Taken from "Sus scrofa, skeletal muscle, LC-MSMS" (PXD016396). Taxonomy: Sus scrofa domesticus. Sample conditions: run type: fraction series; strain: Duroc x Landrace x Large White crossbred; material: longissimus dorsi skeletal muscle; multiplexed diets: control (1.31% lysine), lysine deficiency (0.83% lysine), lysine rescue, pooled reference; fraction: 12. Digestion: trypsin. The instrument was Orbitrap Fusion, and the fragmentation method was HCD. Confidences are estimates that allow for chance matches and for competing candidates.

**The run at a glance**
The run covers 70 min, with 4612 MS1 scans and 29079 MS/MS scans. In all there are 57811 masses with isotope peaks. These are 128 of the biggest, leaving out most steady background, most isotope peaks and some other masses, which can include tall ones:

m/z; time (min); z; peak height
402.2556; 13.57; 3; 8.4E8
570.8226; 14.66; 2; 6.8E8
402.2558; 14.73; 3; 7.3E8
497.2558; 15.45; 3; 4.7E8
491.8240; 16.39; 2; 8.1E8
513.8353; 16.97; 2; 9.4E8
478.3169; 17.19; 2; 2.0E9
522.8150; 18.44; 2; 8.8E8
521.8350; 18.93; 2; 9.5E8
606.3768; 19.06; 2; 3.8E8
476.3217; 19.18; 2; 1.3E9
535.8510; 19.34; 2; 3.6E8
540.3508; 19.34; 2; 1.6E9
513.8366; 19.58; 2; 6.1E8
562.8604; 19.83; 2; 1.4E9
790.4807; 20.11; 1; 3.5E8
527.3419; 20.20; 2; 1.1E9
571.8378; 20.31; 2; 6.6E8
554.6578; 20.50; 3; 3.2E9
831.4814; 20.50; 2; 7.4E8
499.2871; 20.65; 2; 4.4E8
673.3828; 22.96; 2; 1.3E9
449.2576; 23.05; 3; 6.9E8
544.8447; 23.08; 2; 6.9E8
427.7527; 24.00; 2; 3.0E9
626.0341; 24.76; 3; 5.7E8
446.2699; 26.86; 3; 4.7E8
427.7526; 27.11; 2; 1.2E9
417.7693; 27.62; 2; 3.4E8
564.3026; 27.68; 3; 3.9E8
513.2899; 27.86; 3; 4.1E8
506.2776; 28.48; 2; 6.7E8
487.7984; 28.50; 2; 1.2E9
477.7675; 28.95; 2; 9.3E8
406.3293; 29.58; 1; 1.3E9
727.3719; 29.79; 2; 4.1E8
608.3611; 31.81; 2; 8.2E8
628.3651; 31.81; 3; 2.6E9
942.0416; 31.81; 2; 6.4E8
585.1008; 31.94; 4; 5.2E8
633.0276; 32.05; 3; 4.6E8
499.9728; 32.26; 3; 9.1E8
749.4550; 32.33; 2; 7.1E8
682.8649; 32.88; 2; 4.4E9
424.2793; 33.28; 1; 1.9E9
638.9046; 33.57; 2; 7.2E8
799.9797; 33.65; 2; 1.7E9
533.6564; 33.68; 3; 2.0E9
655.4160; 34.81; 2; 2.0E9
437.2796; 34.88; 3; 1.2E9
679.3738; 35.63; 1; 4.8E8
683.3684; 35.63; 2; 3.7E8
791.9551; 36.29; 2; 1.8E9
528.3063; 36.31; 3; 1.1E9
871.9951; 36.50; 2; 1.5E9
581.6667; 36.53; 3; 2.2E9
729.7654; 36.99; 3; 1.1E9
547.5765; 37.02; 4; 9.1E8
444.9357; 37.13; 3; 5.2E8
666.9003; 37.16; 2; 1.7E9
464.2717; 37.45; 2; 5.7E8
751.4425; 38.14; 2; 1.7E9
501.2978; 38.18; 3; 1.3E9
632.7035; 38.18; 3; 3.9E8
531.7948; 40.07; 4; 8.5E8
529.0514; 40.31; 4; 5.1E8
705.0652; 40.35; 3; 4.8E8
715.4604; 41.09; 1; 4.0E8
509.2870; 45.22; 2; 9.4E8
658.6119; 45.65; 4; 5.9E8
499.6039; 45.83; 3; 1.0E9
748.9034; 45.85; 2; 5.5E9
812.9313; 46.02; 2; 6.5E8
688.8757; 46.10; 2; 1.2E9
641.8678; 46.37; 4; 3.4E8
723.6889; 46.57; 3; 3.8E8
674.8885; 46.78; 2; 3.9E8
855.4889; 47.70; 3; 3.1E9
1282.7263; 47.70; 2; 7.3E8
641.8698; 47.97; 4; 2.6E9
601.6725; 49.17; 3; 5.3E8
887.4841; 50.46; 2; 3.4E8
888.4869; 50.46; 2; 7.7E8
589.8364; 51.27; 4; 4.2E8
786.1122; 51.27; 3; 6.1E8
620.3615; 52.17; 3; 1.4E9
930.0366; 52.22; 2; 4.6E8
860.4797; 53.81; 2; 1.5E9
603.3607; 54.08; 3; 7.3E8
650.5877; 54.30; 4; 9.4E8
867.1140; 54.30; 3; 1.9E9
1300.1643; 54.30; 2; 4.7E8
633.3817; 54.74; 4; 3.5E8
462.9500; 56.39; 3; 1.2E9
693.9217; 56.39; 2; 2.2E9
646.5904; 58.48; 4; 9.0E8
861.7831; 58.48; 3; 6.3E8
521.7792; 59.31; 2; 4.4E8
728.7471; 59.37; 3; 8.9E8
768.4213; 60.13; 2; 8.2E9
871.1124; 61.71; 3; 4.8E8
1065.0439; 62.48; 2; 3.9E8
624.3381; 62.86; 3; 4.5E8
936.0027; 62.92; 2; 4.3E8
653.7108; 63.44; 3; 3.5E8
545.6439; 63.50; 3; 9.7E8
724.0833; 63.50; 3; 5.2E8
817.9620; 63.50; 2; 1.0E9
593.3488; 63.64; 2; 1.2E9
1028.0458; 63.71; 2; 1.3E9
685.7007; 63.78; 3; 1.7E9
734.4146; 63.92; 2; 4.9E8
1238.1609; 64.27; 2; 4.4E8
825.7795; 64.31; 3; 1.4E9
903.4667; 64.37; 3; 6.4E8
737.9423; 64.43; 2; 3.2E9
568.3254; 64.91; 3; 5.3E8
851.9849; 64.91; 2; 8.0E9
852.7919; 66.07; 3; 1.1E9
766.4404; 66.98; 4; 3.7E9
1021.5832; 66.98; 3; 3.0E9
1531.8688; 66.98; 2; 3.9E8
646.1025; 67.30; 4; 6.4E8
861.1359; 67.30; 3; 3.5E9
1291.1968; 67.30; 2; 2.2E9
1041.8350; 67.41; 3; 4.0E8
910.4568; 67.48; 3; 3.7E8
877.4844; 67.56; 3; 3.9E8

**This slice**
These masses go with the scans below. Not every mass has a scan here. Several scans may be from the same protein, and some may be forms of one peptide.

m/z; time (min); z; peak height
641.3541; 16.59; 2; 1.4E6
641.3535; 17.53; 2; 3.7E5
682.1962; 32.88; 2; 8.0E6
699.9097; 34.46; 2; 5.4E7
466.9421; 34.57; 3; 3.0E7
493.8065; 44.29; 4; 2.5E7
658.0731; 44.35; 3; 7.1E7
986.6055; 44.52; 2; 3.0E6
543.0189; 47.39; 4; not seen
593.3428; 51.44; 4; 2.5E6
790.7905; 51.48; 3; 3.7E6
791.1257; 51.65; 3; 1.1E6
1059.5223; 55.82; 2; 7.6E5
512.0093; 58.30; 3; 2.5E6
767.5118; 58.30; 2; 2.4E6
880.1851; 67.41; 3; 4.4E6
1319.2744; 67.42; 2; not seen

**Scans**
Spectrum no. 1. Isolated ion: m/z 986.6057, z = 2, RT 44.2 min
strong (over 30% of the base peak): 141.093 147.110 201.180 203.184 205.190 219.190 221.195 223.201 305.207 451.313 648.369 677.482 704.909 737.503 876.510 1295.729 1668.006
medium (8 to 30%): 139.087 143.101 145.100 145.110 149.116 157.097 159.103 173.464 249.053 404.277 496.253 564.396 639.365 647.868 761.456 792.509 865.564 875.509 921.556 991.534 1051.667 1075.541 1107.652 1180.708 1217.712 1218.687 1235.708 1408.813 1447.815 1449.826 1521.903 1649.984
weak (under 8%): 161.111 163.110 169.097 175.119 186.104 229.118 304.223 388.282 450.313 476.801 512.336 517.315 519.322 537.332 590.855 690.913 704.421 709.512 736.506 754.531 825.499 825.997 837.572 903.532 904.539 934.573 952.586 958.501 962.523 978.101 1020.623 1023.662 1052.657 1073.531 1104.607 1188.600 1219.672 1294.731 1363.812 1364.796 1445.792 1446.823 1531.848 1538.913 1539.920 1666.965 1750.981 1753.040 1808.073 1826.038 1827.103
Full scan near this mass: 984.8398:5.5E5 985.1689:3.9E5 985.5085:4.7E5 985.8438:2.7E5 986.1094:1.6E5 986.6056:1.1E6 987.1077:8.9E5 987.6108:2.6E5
Fragment matches: 451.313 (y_1), 564.396 (y_2), 677.482 (y_3), 792.509 (y_4), 921.556 (y_5), 1020.623 (y_6), 1107.652 (y_7), 1235.708 (y_8), 737.503 (b_1), 865.564 (b_2), 952.586 (b_3), 1051.667 (b_4), 1180.708 (b_5), 590.855 (b_5(2+)), 1295.729 (b_6), 648.369 (b_6(2+)), 1408.813 (b_7), 704.909 (b_7(2+)), 1521.903 (b_8), 761.456 (b_8(2+)), 903.532 (y_5-H2O), 904.539 (y_5-NH3), 1217.712 (y_8-H2O), 1218.687 (y_8-NH3), 934.573 (b_3-H2O), 639.365 (b_6-H2O(2+)), 709.512 (a_1), 837.572 (a_2), 1023.662 (a_4), 978.101 (p-NH3(2+))
Top candidate: [iTRAQ8plex]-K[iTRAQ8plex]QSVEDILK[iTRAQ8plex]
Match confidence: secure, 99%
Could also be: none
Protein: Phosphoglucomutase-1 (A0A480K2R3)

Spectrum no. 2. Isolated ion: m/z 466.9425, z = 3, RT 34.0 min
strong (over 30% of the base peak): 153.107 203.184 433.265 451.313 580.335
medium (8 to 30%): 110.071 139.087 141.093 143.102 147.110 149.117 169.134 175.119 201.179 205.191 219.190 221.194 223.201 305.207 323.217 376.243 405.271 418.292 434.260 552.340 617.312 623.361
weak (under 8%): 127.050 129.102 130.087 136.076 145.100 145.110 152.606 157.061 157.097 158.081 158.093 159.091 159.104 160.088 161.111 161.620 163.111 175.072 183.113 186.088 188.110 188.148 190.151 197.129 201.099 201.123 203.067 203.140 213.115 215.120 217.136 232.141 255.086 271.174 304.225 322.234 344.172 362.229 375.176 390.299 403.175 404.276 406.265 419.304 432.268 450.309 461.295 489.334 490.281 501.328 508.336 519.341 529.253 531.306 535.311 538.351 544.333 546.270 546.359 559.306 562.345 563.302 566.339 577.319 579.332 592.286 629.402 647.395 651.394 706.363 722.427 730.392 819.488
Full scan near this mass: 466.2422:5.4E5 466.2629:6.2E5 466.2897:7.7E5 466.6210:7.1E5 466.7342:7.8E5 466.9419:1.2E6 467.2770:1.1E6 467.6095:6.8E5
Fragment matches: 451.313 (y_1), 566.339 (y_2), 623.361 (y_3), 722.427 (y_4), 433.265 (b_1), 580.335 (b_2), 563.302 (b_2-NH3), 405.271 (a_1), 552.340 (a_2), 305.207 (tag ion)
Top candidate: [iTRAQ8plex]-QFPVGDK[iTRAQ8plex]
Match confidence: secure, 98%
Could also be: none
Protein: Phosphoglucomutase-1 (A0A480K2R3)

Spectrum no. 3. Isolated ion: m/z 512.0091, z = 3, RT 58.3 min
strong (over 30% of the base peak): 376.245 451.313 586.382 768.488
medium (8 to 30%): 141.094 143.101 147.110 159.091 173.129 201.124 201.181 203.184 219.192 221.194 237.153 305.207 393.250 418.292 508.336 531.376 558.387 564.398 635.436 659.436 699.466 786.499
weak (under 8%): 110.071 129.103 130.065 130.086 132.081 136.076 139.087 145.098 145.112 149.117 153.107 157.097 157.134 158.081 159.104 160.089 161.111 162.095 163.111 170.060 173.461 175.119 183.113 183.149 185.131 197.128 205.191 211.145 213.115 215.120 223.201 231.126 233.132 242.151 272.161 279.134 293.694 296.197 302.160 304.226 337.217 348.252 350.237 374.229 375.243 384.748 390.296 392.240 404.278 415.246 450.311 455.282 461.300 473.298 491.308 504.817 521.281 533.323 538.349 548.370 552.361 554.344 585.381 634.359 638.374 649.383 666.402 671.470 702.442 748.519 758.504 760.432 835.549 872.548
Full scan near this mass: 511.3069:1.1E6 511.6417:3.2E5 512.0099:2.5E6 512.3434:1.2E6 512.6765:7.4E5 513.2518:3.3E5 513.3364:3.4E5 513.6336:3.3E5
Fragment matches: 451.313 (y_1), 564.398 (y_2), 635.436 (y_3), 748.519 (y_4), 835.549 (y_5), 376.245 (b_1), 473.298 (b_2), 586.382 (b_3), 699.466 (b_4), 786.499 (b_5), 768.488 (b_5-H2O), 348.252 (a_1), 558.387 (a_3), 671.470 (a_4), 758.504 (a_5), 173.129 (internal IS-CO), 183.113 (internal IS-H2O), 183.149 (internal PL-CO), 201.124 (internal IS), 211.145 (internal PL), 272.161 (internal SIA)
Top candidate: [iTRAQ8plex]-APLISIALK[iTRAQ8plex]
Match confidence: secure, 99%
Could also be: none
Protein: Phosphoglucomutase-1 (A0A480K2R3)

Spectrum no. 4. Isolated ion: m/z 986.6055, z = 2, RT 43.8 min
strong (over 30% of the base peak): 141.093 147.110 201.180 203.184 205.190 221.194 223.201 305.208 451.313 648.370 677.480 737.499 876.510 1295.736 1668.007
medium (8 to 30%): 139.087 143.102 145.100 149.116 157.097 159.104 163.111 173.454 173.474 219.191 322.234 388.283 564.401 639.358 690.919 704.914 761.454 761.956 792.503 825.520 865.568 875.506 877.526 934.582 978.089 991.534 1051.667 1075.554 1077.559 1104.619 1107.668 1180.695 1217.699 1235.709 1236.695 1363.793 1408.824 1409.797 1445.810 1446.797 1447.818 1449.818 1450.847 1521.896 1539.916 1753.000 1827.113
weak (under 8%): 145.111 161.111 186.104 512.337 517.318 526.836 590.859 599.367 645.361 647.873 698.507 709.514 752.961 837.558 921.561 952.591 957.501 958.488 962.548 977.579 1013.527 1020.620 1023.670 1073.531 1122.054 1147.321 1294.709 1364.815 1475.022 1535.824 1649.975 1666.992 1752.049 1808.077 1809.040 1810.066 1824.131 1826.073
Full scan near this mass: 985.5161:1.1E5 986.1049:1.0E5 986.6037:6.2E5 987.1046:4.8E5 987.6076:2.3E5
Same precursor as scan 1 and at about the same time. The peaks in common include that scan's y_1, y_2, y_3, y_4, y_5, y_6, y_7 and y_8.
Fragment matches: 451.313 (y_1), 564.401 (y_2), 677.480 (y_3), 792.503 (y_4), 921.561 (y_5), 1020.620 (y_6), 1107.668 (y_7), 1235.709 (y_8), 737.499 (b_1), 865.568 (b_2), 952.591 (b_3), 1051.667 (b_4), 1180.695 (b_5), 590.859 (b_5(2+)), 1295.736 (b_6), 648.370 (b_6(2+)), 1408.824 (b_7), 704.914 (b_7(2+)), 1521.896 (b_8), 761.454 (b_8(2+)), 1217.699 (y_8-H2O), 934.582 (b_3-H2O), 639.358 (b_6-H2O(2+)), 709.514 (a_1), 1023.670 (a_4), 978.089 (p-NH3(2+)), 761.956 (b_8(2+) 13C)
Top candidate: [iTRAQ8plex]-K[iTRAQ8plex]QSVEDILK[iTRAQ8plex]
Match confidence: secure, 99%
Could also be: none
Protein: Phosphoglucomutase-1 (A0A480K2R3)

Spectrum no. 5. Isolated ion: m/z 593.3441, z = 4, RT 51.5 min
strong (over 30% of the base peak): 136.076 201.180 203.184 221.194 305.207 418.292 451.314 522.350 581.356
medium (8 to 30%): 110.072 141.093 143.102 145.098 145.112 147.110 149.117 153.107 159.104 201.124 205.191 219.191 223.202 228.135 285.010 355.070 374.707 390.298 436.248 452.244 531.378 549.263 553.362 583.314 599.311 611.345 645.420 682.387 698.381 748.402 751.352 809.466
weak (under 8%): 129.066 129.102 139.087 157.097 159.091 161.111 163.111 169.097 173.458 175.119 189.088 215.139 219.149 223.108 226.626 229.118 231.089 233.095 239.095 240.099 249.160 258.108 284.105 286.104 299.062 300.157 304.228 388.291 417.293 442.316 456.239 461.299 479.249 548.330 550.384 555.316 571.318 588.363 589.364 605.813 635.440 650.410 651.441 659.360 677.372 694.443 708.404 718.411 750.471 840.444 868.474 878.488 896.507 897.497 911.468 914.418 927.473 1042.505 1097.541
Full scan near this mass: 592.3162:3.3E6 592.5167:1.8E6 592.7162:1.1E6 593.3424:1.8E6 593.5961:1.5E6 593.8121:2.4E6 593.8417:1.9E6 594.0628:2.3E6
Fragment matches: 451.314 (y_1), 522.350 (y_2), 635.440 (y_3), 750.471 (y_4), 418.292 (b_1), 581.356 (b_2), 694.443 (b_3), 809.466 (b_4), 896.507 (b_5), 868.474 (b_9(2+)), 878.488 (b_5-H2O), 390.298 (a_1), 553.362 (a_2), 659.360 (internal EK[iTRAQ8plex]D-H2O), 677.372 (internal EK[iTRAQ8plex]D), 136.076 (imm Y)
Top candidate: [iTRAQ8plex]-LYIDSYEK[iTRAQ8plex]DLAK[iTRAQ8plex]
Match confidence: secure, 99%
Could also be: none
Protein: Phosphoglucomutase-1 (A0A480K2R3)

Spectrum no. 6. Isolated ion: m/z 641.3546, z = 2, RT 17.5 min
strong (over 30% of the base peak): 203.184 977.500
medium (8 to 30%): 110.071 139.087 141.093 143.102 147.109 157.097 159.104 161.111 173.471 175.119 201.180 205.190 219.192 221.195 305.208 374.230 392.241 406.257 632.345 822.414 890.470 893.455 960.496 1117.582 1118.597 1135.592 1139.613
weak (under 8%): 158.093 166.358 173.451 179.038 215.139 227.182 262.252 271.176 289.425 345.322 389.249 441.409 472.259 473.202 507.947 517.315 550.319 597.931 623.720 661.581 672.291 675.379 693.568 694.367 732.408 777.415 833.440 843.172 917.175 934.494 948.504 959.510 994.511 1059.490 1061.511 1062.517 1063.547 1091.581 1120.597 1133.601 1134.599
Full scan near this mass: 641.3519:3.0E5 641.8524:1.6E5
Fragment matches: 175.119 (y_1), 389.249 (y_3), 517.315 (y_5), 675.379 (y_7), 732.408 (y_8), 833.440 (y_9), 890.470 (y_10), 392.241 (b_1), 550.319 (b_3), 694.367 (b_5), 822.414 (b_7), 893.455 (b_8), 994.511 (b_9), 158.093 (y_1-NH3), 271.176 (y_2-NH3), 632.345 (p-H2O(2+))
Top candidate: [iTRAQ8plex]-SGTGSAGATIR
Match confidence: secure, 99%
Could also be: none
Protein: Phosphoglucomutase-1 (A0A480K2R3)

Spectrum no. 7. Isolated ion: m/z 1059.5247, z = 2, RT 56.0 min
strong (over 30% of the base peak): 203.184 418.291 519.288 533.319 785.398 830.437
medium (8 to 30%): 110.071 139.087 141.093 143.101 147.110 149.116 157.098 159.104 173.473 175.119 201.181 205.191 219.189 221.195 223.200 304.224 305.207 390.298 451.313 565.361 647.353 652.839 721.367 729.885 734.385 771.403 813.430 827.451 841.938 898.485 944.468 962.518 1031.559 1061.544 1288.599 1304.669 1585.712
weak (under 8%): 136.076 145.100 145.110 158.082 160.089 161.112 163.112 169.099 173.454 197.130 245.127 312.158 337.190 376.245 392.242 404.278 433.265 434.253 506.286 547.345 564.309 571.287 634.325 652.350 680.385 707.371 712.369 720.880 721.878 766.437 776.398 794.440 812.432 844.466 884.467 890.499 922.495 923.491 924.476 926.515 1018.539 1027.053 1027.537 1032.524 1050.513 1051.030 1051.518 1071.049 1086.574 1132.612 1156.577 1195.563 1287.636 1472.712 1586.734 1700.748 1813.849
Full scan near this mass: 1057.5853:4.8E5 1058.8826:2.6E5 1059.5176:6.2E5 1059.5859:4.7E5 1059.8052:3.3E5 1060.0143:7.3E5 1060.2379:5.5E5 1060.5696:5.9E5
Fragment matches: 175.119 (y_1), 519.288 (y_5), 634.325 (y_6), 830.437 (y_8), 1195.563 (y_11), 1585.712 (y_14), 1700.748 (y_15), 418.291 (b_1), 533.319 (b_2), 794.440 (b_4), 923.491 (b_5), 1288.599 (b_8), 245.127 (y_2-NH3), 812.432 (y_8-H2O), 390.298 (a_1), 766.437 (a_4), 1050.513 (p-H2O(2+)), 312.158 (internal DPV), 136.076 (imm Y)
Top candidate: [iTRAQ8plex]-IDNFEYSDPVDGSISR
Match confidence: probable, 90%
Could also be: none
Protein: Phosphoglucomutase-1 (A0A480K2R3)

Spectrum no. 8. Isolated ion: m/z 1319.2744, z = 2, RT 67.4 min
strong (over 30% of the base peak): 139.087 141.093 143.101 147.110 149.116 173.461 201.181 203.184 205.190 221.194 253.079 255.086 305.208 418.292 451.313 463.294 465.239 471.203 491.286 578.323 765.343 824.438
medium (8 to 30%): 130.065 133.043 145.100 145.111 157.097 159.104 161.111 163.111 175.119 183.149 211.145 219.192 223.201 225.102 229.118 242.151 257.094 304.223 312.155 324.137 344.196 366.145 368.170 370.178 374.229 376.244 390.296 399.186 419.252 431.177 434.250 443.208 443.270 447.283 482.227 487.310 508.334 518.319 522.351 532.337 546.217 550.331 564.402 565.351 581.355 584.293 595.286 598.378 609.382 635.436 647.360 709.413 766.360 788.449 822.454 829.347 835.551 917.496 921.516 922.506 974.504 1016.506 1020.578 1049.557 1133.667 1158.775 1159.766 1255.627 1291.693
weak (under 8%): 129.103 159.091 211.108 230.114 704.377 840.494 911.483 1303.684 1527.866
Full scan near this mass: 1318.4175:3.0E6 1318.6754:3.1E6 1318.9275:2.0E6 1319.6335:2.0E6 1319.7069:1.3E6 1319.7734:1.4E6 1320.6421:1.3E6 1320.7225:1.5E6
Relative to scan 3, the neutral mass is about 1103.53 Da heavier. The peaks in common include scan 3's y_1, y_2, y_3 and y_5.
Fragment matches: 451.313 (y_1), 564.402 (y_2), 635.436 (y_3), 835.551 (y_5), 1158.775 (y_8), 418.292 (b_1), 581.355 (b_2), 709.413 (b_3), 824.438 (b_4), 921.516 (b_5), 1049.557 (b_6), 1020.578 (y_16-NH3(2+)), 390.296 (a_1)
Top candidate: [iTRAQ8plex]-IYQDPQVM[Oxidation]LAPLISIALK[iTRAQ8plex]
Match confidence: secure, 99%
Could also be: none
Protein: Phosphoglucomutase-1 (A0A480K2R3)

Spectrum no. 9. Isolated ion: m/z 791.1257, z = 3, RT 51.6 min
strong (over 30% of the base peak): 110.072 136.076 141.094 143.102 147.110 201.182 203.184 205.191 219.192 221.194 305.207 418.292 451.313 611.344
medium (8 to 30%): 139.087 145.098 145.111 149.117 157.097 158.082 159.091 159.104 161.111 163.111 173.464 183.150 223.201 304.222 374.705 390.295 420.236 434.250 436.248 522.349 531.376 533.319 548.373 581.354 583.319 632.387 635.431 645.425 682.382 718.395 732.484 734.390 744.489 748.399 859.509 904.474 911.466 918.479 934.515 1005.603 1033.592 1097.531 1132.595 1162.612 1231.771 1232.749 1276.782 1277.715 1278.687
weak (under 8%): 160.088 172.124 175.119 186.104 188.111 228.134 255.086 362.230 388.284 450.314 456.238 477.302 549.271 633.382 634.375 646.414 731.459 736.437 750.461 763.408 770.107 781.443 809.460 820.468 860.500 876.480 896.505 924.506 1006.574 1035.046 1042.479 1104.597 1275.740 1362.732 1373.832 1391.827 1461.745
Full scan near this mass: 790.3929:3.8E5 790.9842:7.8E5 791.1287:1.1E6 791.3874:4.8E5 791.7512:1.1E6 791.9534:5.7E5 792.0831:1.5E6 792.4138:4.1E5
Fragment matches: 451.313 (y_1), 522.349 (y_2), 635.431 (y_3), 750.461 (y_4), 781.443 (y_8(2+)), 418.292 (b_1), 581.354 (b_2), 809.460 (b_4), 390.295 (a_1), 136.076 (imm Y), 305.207 (tag ion)
Top candidate: [iTRAQ8plex]-LYIDSYEK[iTRAQ8plex]DLAK[iTRAQ8plex] selected as M+1
Match confidence: secure, 99%
Could also be: none
Protein: Phosphoglucomutase-1 (A0A480K2R3)

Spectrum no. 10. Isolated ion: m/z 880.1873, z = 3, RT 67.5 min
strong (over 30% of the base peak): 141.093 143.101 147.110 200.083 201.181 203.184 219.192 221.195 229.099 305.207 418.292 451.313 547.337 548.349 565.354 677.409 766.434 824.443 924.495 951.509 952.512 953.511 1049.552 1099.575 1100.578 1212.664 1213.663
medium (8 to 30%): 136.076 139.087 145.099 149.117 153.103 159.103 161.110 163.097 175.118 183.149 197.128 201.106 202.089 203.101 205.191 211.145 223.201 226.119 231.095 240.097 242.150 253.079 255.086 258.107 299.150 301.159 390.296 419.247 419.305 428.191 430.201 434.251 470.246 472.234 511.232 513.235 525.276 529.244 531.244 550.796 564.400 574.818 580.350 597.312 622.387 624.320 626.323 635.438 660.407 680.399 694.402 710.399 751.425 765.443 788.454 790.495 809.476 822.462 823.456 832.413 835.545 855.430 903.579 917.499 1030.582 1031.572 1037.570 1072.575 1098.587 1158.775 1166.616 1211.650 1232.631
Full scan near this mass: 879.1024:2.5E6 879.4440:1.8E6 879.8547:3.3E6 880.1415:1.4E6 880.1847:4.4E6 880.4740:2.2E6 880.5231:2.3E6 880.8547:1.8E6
Fragment matches: 451.313 (y_1), 564.400 (y_2), 635.438 (y_3), 835.545 (y_5), 1158.775 (y_8), 418.292 (b_1), 824.443 (b_4), 1049.552 (b_6), 390.296 (a_1), 136.076 (imm Y)
Top candidate: [iTRAQ8plex]-IYQDPQVM[Oxidation]LAPLISIALK[iTRAQ8plex] selected as M+1
Match confidence: probable, 85%
Could also be: another sequence or form - outside chance, 15%
Protein: Phosphoglucomutase-1 (A0A480K2R3)

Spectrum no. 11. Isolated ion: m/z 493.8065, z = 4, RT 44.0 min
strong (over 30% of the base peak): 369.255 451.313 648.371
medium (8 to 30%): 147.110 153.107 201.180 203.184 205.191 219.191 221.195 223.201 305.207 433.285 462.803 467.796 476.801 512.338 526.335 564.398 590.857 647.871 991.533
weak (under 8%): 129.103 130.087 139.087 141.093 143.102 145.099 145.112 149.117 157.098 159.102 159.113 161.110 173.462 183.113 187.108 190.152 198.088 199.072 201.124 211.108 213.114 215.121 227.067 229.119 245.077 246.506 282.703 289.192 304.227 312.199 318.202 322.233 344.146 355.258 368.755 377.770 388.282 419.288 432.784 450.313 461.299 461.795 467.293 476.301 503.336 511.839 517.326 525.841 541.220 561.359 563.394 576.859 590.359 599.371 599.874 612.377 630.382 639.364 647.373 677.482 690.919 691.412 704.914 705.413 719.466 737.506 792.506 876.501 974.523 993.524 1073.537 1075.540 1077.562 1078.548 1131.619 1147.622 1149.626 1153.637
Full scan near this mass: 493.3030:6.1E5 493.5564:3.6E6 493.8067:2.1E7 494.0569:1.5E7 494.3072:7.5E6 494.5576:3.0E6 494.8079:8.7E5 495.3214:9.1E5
Same neutral mass as scan 1, in a different charge state and at about the same time. Shared peaks include that scan's b_1, b_5(2+), b_6(2+), b_7(2+), y_1, y_2, y_3 and y_4.
Fragment matches: 451.313 (y_1), 564.398 (y_2), 282.703 (y_2(2+)), 677.482 (y_3), 792.506 (y_4), 737.506 (b_1), 369.255 (b_1(2+)), 433.285 (b_2(2+)), 476.801 (b_3(2+)), 526.335 (b_4(2+)), 590.857 (b_5(2+)), 648.371 (b_6(2+)), 704.914 (b_7(2+)), 467.796 (b_3-H2O(2+)), 517.326 (b_4-H2O(2+)), 639.364 (b_6-H2O(2+)), 159.113 (internal SV-CO), 187.108 (internal SV), 705.413 (b_7(2+) 13C)
Top candidate: [iTRAQ8plex]-K[iTRAQ8plex]QSVEDILK[iTRAQ8plex]
Match confidence: secure, 99%
Could also be: none
Protein: Phosphoglucomutase-1 (A0A480K2R3)

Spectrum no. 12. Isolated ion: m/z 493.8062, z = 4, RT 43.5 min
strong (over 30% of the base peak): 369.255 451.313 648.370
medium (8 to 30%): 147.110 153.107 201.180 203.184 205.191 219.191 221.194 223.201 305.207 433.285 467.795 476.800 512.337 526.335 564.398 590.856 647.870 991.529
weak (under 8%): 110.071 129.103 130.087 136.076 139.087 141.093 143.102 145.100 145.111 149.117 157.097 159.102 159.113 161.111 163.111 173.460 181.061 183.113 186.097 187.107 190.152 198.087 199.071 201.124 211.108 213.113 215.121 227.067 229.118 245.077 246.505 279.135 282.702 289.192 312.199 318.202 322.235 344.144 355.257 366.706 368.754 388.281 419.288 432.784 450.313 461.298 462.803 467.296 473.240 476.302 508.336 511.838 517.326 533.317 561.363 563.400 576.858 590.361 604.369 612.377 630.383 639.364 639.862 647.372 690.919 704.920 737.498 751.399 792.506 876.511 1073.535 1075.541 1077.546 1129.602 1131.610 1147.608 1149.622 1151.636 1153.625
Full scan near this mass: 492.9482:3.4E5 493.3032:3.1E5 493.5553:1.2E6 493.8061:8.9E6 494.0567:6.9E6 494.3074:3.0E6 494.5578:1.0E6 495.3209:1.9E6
The same neutral mass as scan 4, in a different charge state and at about the same time. Recurring here: that scan's b_5(2+), b_6(2+), y_1, y_2 and y_4.
Fragment matches: 451.313 (y_1), 564.398 (y_2), 282.702 (y_2(2+)), 792.506 (y_4), 369.255 (b_1(2+)), 433.285 (b_2(2+)), 476.800 (b_3(2+)), 526.335 (b_4(2+)), 590.856 (b_5(2+)), 648.370 (b_6(2+)), 467.795 (b_3-H2O(2+)), 517.326 (b_4-H2O(2+)), 639.364 (b_6-H2O(2+)), 639.862 (b_6-NH3(2+)), 159.113 (internal SV-CO), 187.107 (internal SV), 211.108 (internal VE-H2O), 229.118 (internal VE), 344.144 (internal VED)
Top candidate: [iTRAQ8plex]-K[iTRAQ8plex]QSVEDILK[iTRAQ8plex]
Match confidence: secure, 99%
Could also be: none
Protein: Phosphoglucomutase-1 (A0A480K2R3)

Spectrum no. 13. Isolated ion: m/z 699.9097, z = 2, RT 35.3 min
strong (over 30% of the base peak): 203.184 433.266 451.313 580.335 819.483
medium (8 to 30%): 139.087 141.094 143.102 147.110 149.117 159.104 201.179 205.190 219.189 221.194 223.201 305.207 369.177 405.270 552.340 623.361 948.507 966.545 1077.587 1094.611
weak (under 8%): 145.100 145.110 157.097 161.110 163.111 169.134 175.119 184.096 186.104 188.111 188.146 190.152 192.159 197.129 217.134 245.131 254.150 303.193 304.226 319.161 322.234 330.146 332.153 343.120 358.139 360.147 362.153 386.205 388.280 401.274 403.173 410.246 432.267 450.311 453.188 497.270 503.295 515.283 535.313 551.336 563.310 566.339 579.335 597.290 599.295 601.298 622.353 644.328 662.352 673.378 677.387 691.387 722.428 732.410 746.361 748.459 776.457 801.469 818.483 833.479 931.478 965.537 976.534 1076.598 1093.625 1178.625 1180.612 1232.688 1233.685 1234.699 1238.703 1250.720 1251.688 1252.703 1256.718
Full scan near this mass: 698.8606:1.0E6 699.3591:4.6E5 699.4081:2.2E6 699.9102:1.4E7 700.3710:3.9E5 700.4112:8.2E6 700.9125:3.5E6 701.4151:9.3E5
The same neutral mass as scan 2, in a different charge state. The peaks in common include scan 2's b_1, b_2, y_1, y_2, y_3 and y_4.
Fragment matches: 451.313 (y_1), 566.339 (y_2), 623.361 (y_3), 722.428 (y_4), 819.483 (y_5), 410.246 (y_5(2+)), 966.545 (y_6), 433.266 (b_1), 580.335 (b_2), 677.387 (b_3), 776.457 (b_4), 833.479 (b_5), 948.507 (b_6), 801.469 (y_5-H2O), 563.310 (b_2-NH3), 931.478 (b_6-NH3), 405.270 (a_1), 552.340 (a_2), 748.459 (a_4), 691.387 (p-NH3(2+)), 157.097 (internal VG), 169.134 (internal PV-CO), 197.129 (internal PV), 369.177 (internal PVGD)
Top candidate: [iTRAQ8plex]-QFPVGDK[iTRAQ8plex]
Match confidence: secure, 99%
Could also be: none
Protein: Phosphoglucomutase-1 (A0A480K2R3)

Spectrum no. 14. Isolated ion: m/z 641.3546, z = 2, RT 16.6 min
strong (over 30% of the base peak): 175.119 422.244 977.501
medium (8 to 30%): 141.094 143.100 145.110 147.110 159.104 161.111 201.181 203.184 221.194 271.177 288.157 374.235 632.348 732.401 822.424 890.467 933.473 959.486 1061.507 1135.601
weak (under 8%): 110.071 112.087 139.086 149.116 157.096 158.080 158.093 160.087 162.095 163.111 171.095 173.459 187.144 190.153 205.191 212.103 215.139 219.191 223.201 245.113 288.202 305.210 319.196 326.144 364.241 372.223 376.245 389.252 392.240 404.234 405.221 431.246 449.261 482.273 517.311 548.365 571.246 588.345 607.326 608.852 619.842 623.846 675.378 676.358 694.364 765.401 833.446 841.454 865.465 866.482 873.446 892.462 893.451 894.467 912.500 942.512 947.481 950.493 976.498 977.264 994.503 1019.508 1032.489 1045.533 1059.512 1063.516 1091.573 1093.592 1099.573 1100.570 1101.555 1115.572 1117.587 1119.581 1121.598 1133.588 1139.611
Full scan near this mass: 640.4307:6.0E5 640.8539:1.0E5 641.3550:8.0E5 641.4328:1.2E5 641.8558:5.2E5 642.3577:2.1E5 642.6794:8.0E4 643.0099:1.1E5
Same precursor as scan 6. Recurring here: that scan's b_9, y_1, y_3, y_5, y_7, y_8, y_9 and y_10.
Fragment matches: 175.119 (y_1), 288.202 (y_2), 389.252 (y_3), 517.311 (y_5), 588.345 (y_6), 675.378 (y_7), 732.401 (y_8), 833.446 (y_9), 890.467 (y_10), 392.240 (b_1), 449.261 (b_2), 607.326 (b_4), 694.364 (b_5), 765.401 (b_6), 822.424 (b_7), 893.451 (b_8), 994.503 (b_9), 158.093 (y_1-NH3), 271.177 (y_2-NH3), 372.223 (y_3-NH3), 873.446 (y_10-NH3), 676.358 (b_5-H2O), 976.498 (b_9-H2O), 865.465 (a_8), 632.348 (p-H2O(2+)), 112.087 (imm R-NH3), 305.210 (tag ion)
Top candidate: [iTRAQ8plex]-SGTGSAGATIR
Match confidence: secure, 99%
Could also be: none
Protein: Phosphoglucomutase-1 (A0A480K2R3)

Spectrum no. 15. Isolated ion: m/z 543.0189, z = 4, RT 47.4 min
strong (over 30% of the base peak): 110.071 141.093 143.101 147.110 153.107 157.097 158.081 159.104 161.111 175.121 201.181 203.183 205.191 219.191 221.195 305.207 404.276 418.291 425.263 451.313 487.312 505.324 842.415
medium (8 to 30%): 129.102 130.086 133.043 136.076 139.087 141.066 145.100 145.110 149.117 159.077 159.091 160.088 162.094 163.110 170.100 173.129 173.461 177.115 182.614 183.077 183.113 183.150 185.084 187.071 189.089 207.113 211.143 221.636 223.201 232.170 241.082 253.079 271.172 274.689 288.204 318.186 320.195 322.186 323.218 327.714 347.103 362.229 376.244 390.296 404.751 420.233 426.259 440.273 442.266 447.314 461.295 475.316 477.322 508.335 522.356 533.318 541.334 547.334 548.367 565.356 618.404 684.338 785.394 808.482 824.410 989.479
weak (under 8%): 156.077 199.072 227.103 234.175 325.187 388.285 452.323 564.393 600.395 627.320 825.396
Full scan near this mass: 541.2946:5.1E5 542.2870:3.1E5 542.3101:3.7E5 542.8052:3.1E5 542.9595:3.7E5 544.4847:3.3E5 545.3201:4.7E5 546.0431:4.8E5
Fragment matches: 175.121 (y_1), 288.204 (y_2), 425.263 (y_3), 627.320 (y_5), 684.338 (y_6), 785.394 (y_7), 842.415 (y_8), 989.479 (y_9), 418.291 (b_1), 505.324 (b_2), 618.404 (b_3), 271.172 (y_2-NH3), 824.410 (y_8-H2O), 825.396 (y_8-NH3), 487.312 (b_2-H2O), 600.395 (b_3-H2O), 390.296 (a_1), 347.103 (internal C[Carbamidomethyl]GE), 110.071 (imm H), 133.043 (imm C(cam))
Top candidate: [iTRAQ8plex]-LSLC[Carbamidomethyl]GEESFGTGSDHIR
Match confidence: secure, 99%
Could also be: none
Protein: Phosphoglucomutase-1 (A0A480K2R3)

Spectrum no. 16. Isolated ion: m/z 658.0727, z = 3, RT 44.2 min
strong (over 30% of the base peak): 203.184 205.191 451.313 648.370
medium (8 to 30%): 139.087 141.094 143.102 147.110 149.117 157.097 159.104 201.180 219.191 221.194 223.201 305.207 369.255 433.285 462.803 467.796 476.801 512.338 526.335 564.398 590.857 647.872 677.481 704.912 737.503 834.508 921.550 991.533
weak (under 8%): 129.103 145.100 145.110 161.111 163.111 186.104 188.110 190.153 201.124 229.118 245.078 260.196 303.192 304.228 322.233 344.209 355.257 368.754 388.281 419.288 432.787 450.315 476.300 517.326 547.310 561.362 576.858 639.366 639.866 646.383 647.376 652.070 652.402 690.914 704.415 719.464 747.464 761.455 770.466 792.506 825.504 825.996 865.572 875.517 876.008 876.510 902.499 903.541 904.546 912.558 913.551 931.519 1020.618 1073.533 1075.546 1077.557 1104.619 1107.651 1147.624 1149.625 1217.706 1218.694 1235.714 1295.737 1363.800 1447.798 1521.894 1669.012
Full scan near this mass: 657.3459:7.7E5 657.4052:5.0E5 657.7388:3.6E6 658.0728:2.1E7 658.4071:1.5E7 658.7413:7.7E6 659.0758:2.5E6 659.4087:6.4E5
Same neutral mass as scan 4, at another charge and at about the same time. Shared peaks include scan 4's y_1, y_2, y_3, y_4, y_5, y_6, y_7 and y_8.
Fragment matches: 451.313 (y_1), 564.398 (y_2), 677.481 (y_3), 792.506 (y_4), 921.550 (y_5), 1020.618 (y_6), 1107.651 (y_7), 1235.714 (y_8), 737.503 (b_1), 369.255 (b_1(2+)), 865.572 (b_2), 433.285 (b_2(2+)), 476.801 (b_3(2+)), 526.335 (b_4(2+)), 590.857 (b_5(2+)), 1295.737 (b_6), 648.370 (b_6(2+)), 704.912 (b_7(2+)), 1521.894 (b_8), 761.455 (b_8(2+)), 903.541 (y_5-H2O), 1217.706 (y_8-H2O), 1218.694 (y_8-NH3), 467.796 (b_3-H2O(2+)), 517.326 (b_4-H2O(2+)), 639.366 (b_6-H2O(2+)), 639.866 (b_6-NH3(2+)), 652.070 (p-H2O(3+)), 652.402 (p-NH3(3+)), 229.118 (internal VE)
Top candidate: [iTRAQ8plex]-K[iTRAQ8plex]QSVEDILK[iTRAQ8plex]
Match confidence: secure, 99%
Could also be: none
Protein: Phosphoglucomutase-1 (A0A480K2R3)

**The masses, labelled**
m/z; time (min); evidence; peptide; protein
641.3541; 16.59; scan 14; [iTRAQ8plex]-SGTGSAGATIR; Phosphoglucomutase-1 (A0A480K2R3)
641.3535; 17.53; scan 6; [iTRAQ8plex]-SGTGSAGATIR; Phosphoglucomutase-1 (A0A480K2R3)
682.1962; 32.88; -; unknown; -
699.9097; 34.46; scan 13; [iTRAQ8plex]-QFPVGDK[iTRAQ8plex]; Phosphoglucomutase-1 (A0A480K2R3)
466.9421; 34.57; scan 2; [iTRAQ8plex]-QFPVGDK[iTRAQ8plex]; Phosphoglucomutase-1 (A0A480K2R3)
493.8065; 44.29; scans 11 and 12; [iTRAQ8plex]-K[iTRAQ8plex]QSVEDILK[iTRAQ8plex]; Phosphoglucomutase-1 (A0A480K2R3)
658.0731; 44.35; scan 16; [iTRAQ8plex]-K[iTRAQ8plex]QSVEDILK[iTRAQ8plex]; Phosphoglucomutase-1 (A0A480K2R3)
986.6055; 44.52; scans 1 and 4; [iTRAQ8plex]-K[iTRAQ8plex]QSVEDILK[iTRAQ8plex]; Phosphoglucomutase-1 (A0A480K2R3)
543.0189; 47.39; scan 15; [iTRAQ8plex]-LSLC[Carbamidomethyl]GEESFGTGSDHIR; Phosphoglucomutase-1 (A0A480K2R3)
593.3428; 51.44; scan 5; [iTRAQ8plex]-LYIDSYEK[iTRAQ8plex]DLAK[iTRAQ8plex]; Phosphoglucomutase-1 (A0A480K2R3)
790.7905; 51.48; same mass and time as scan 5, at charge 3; [iTRAQ8plex]-LYIDSYEK[iTRAQ8plex]DLAK[iTRAQ8plex]; Phosphoglucomutase-1 (A0A480K2R3)
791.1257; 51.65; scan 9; [iTRAQ8plex]-LYIDSYEK[iTRAQ8plex]DLAK[iTRAQ8plex] selected as M+1; Phosphoglucomutase-1 (A0A480K2R3)
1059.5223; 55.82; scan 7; [iTRAQ8plex]-IDNFEYSDPVDGSISR; Phosphoglucomutase-1 (A0A480K2R3)
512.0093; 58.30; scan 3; [iTRAQ8plex]-APLISIALK[iTRAQ8plex]; Phosphoglucomutase-1 (A0A480K2R3)
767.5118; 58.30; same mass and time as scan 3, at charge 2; [iTRAQ8plex]-APLISIALK[iTRAQ8plex]; Phosphoglucomutase-1 (A0A480K2R3)
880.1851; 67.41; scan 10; [iTRAQ8plex]-IYQDPQVM[Oxidation]LAPLISIALK[iTRAQ8plex] selected as M+1; Phosphoglucomutase-1 (A0A480K2R3)
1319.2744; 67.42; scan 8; [iTRAQ8plex]-IYQDPQVM[Oxidation]LAPLISIALK[iTRAQ8plex]; Phosphoglucomutase-1 (A0A480K2R3)

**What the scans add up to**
- Scans 1, 2, 3, 4, 5, 6, 7, 8, 9, 10, 11, 12, 13, 14, 15 and 16: 8 peptides of Phosphoglucomutase-1 (A0A480K2R3). These scans cover residues 399-415, 434-442, 486-492, 499-514 and 533-573 of its 590 residues.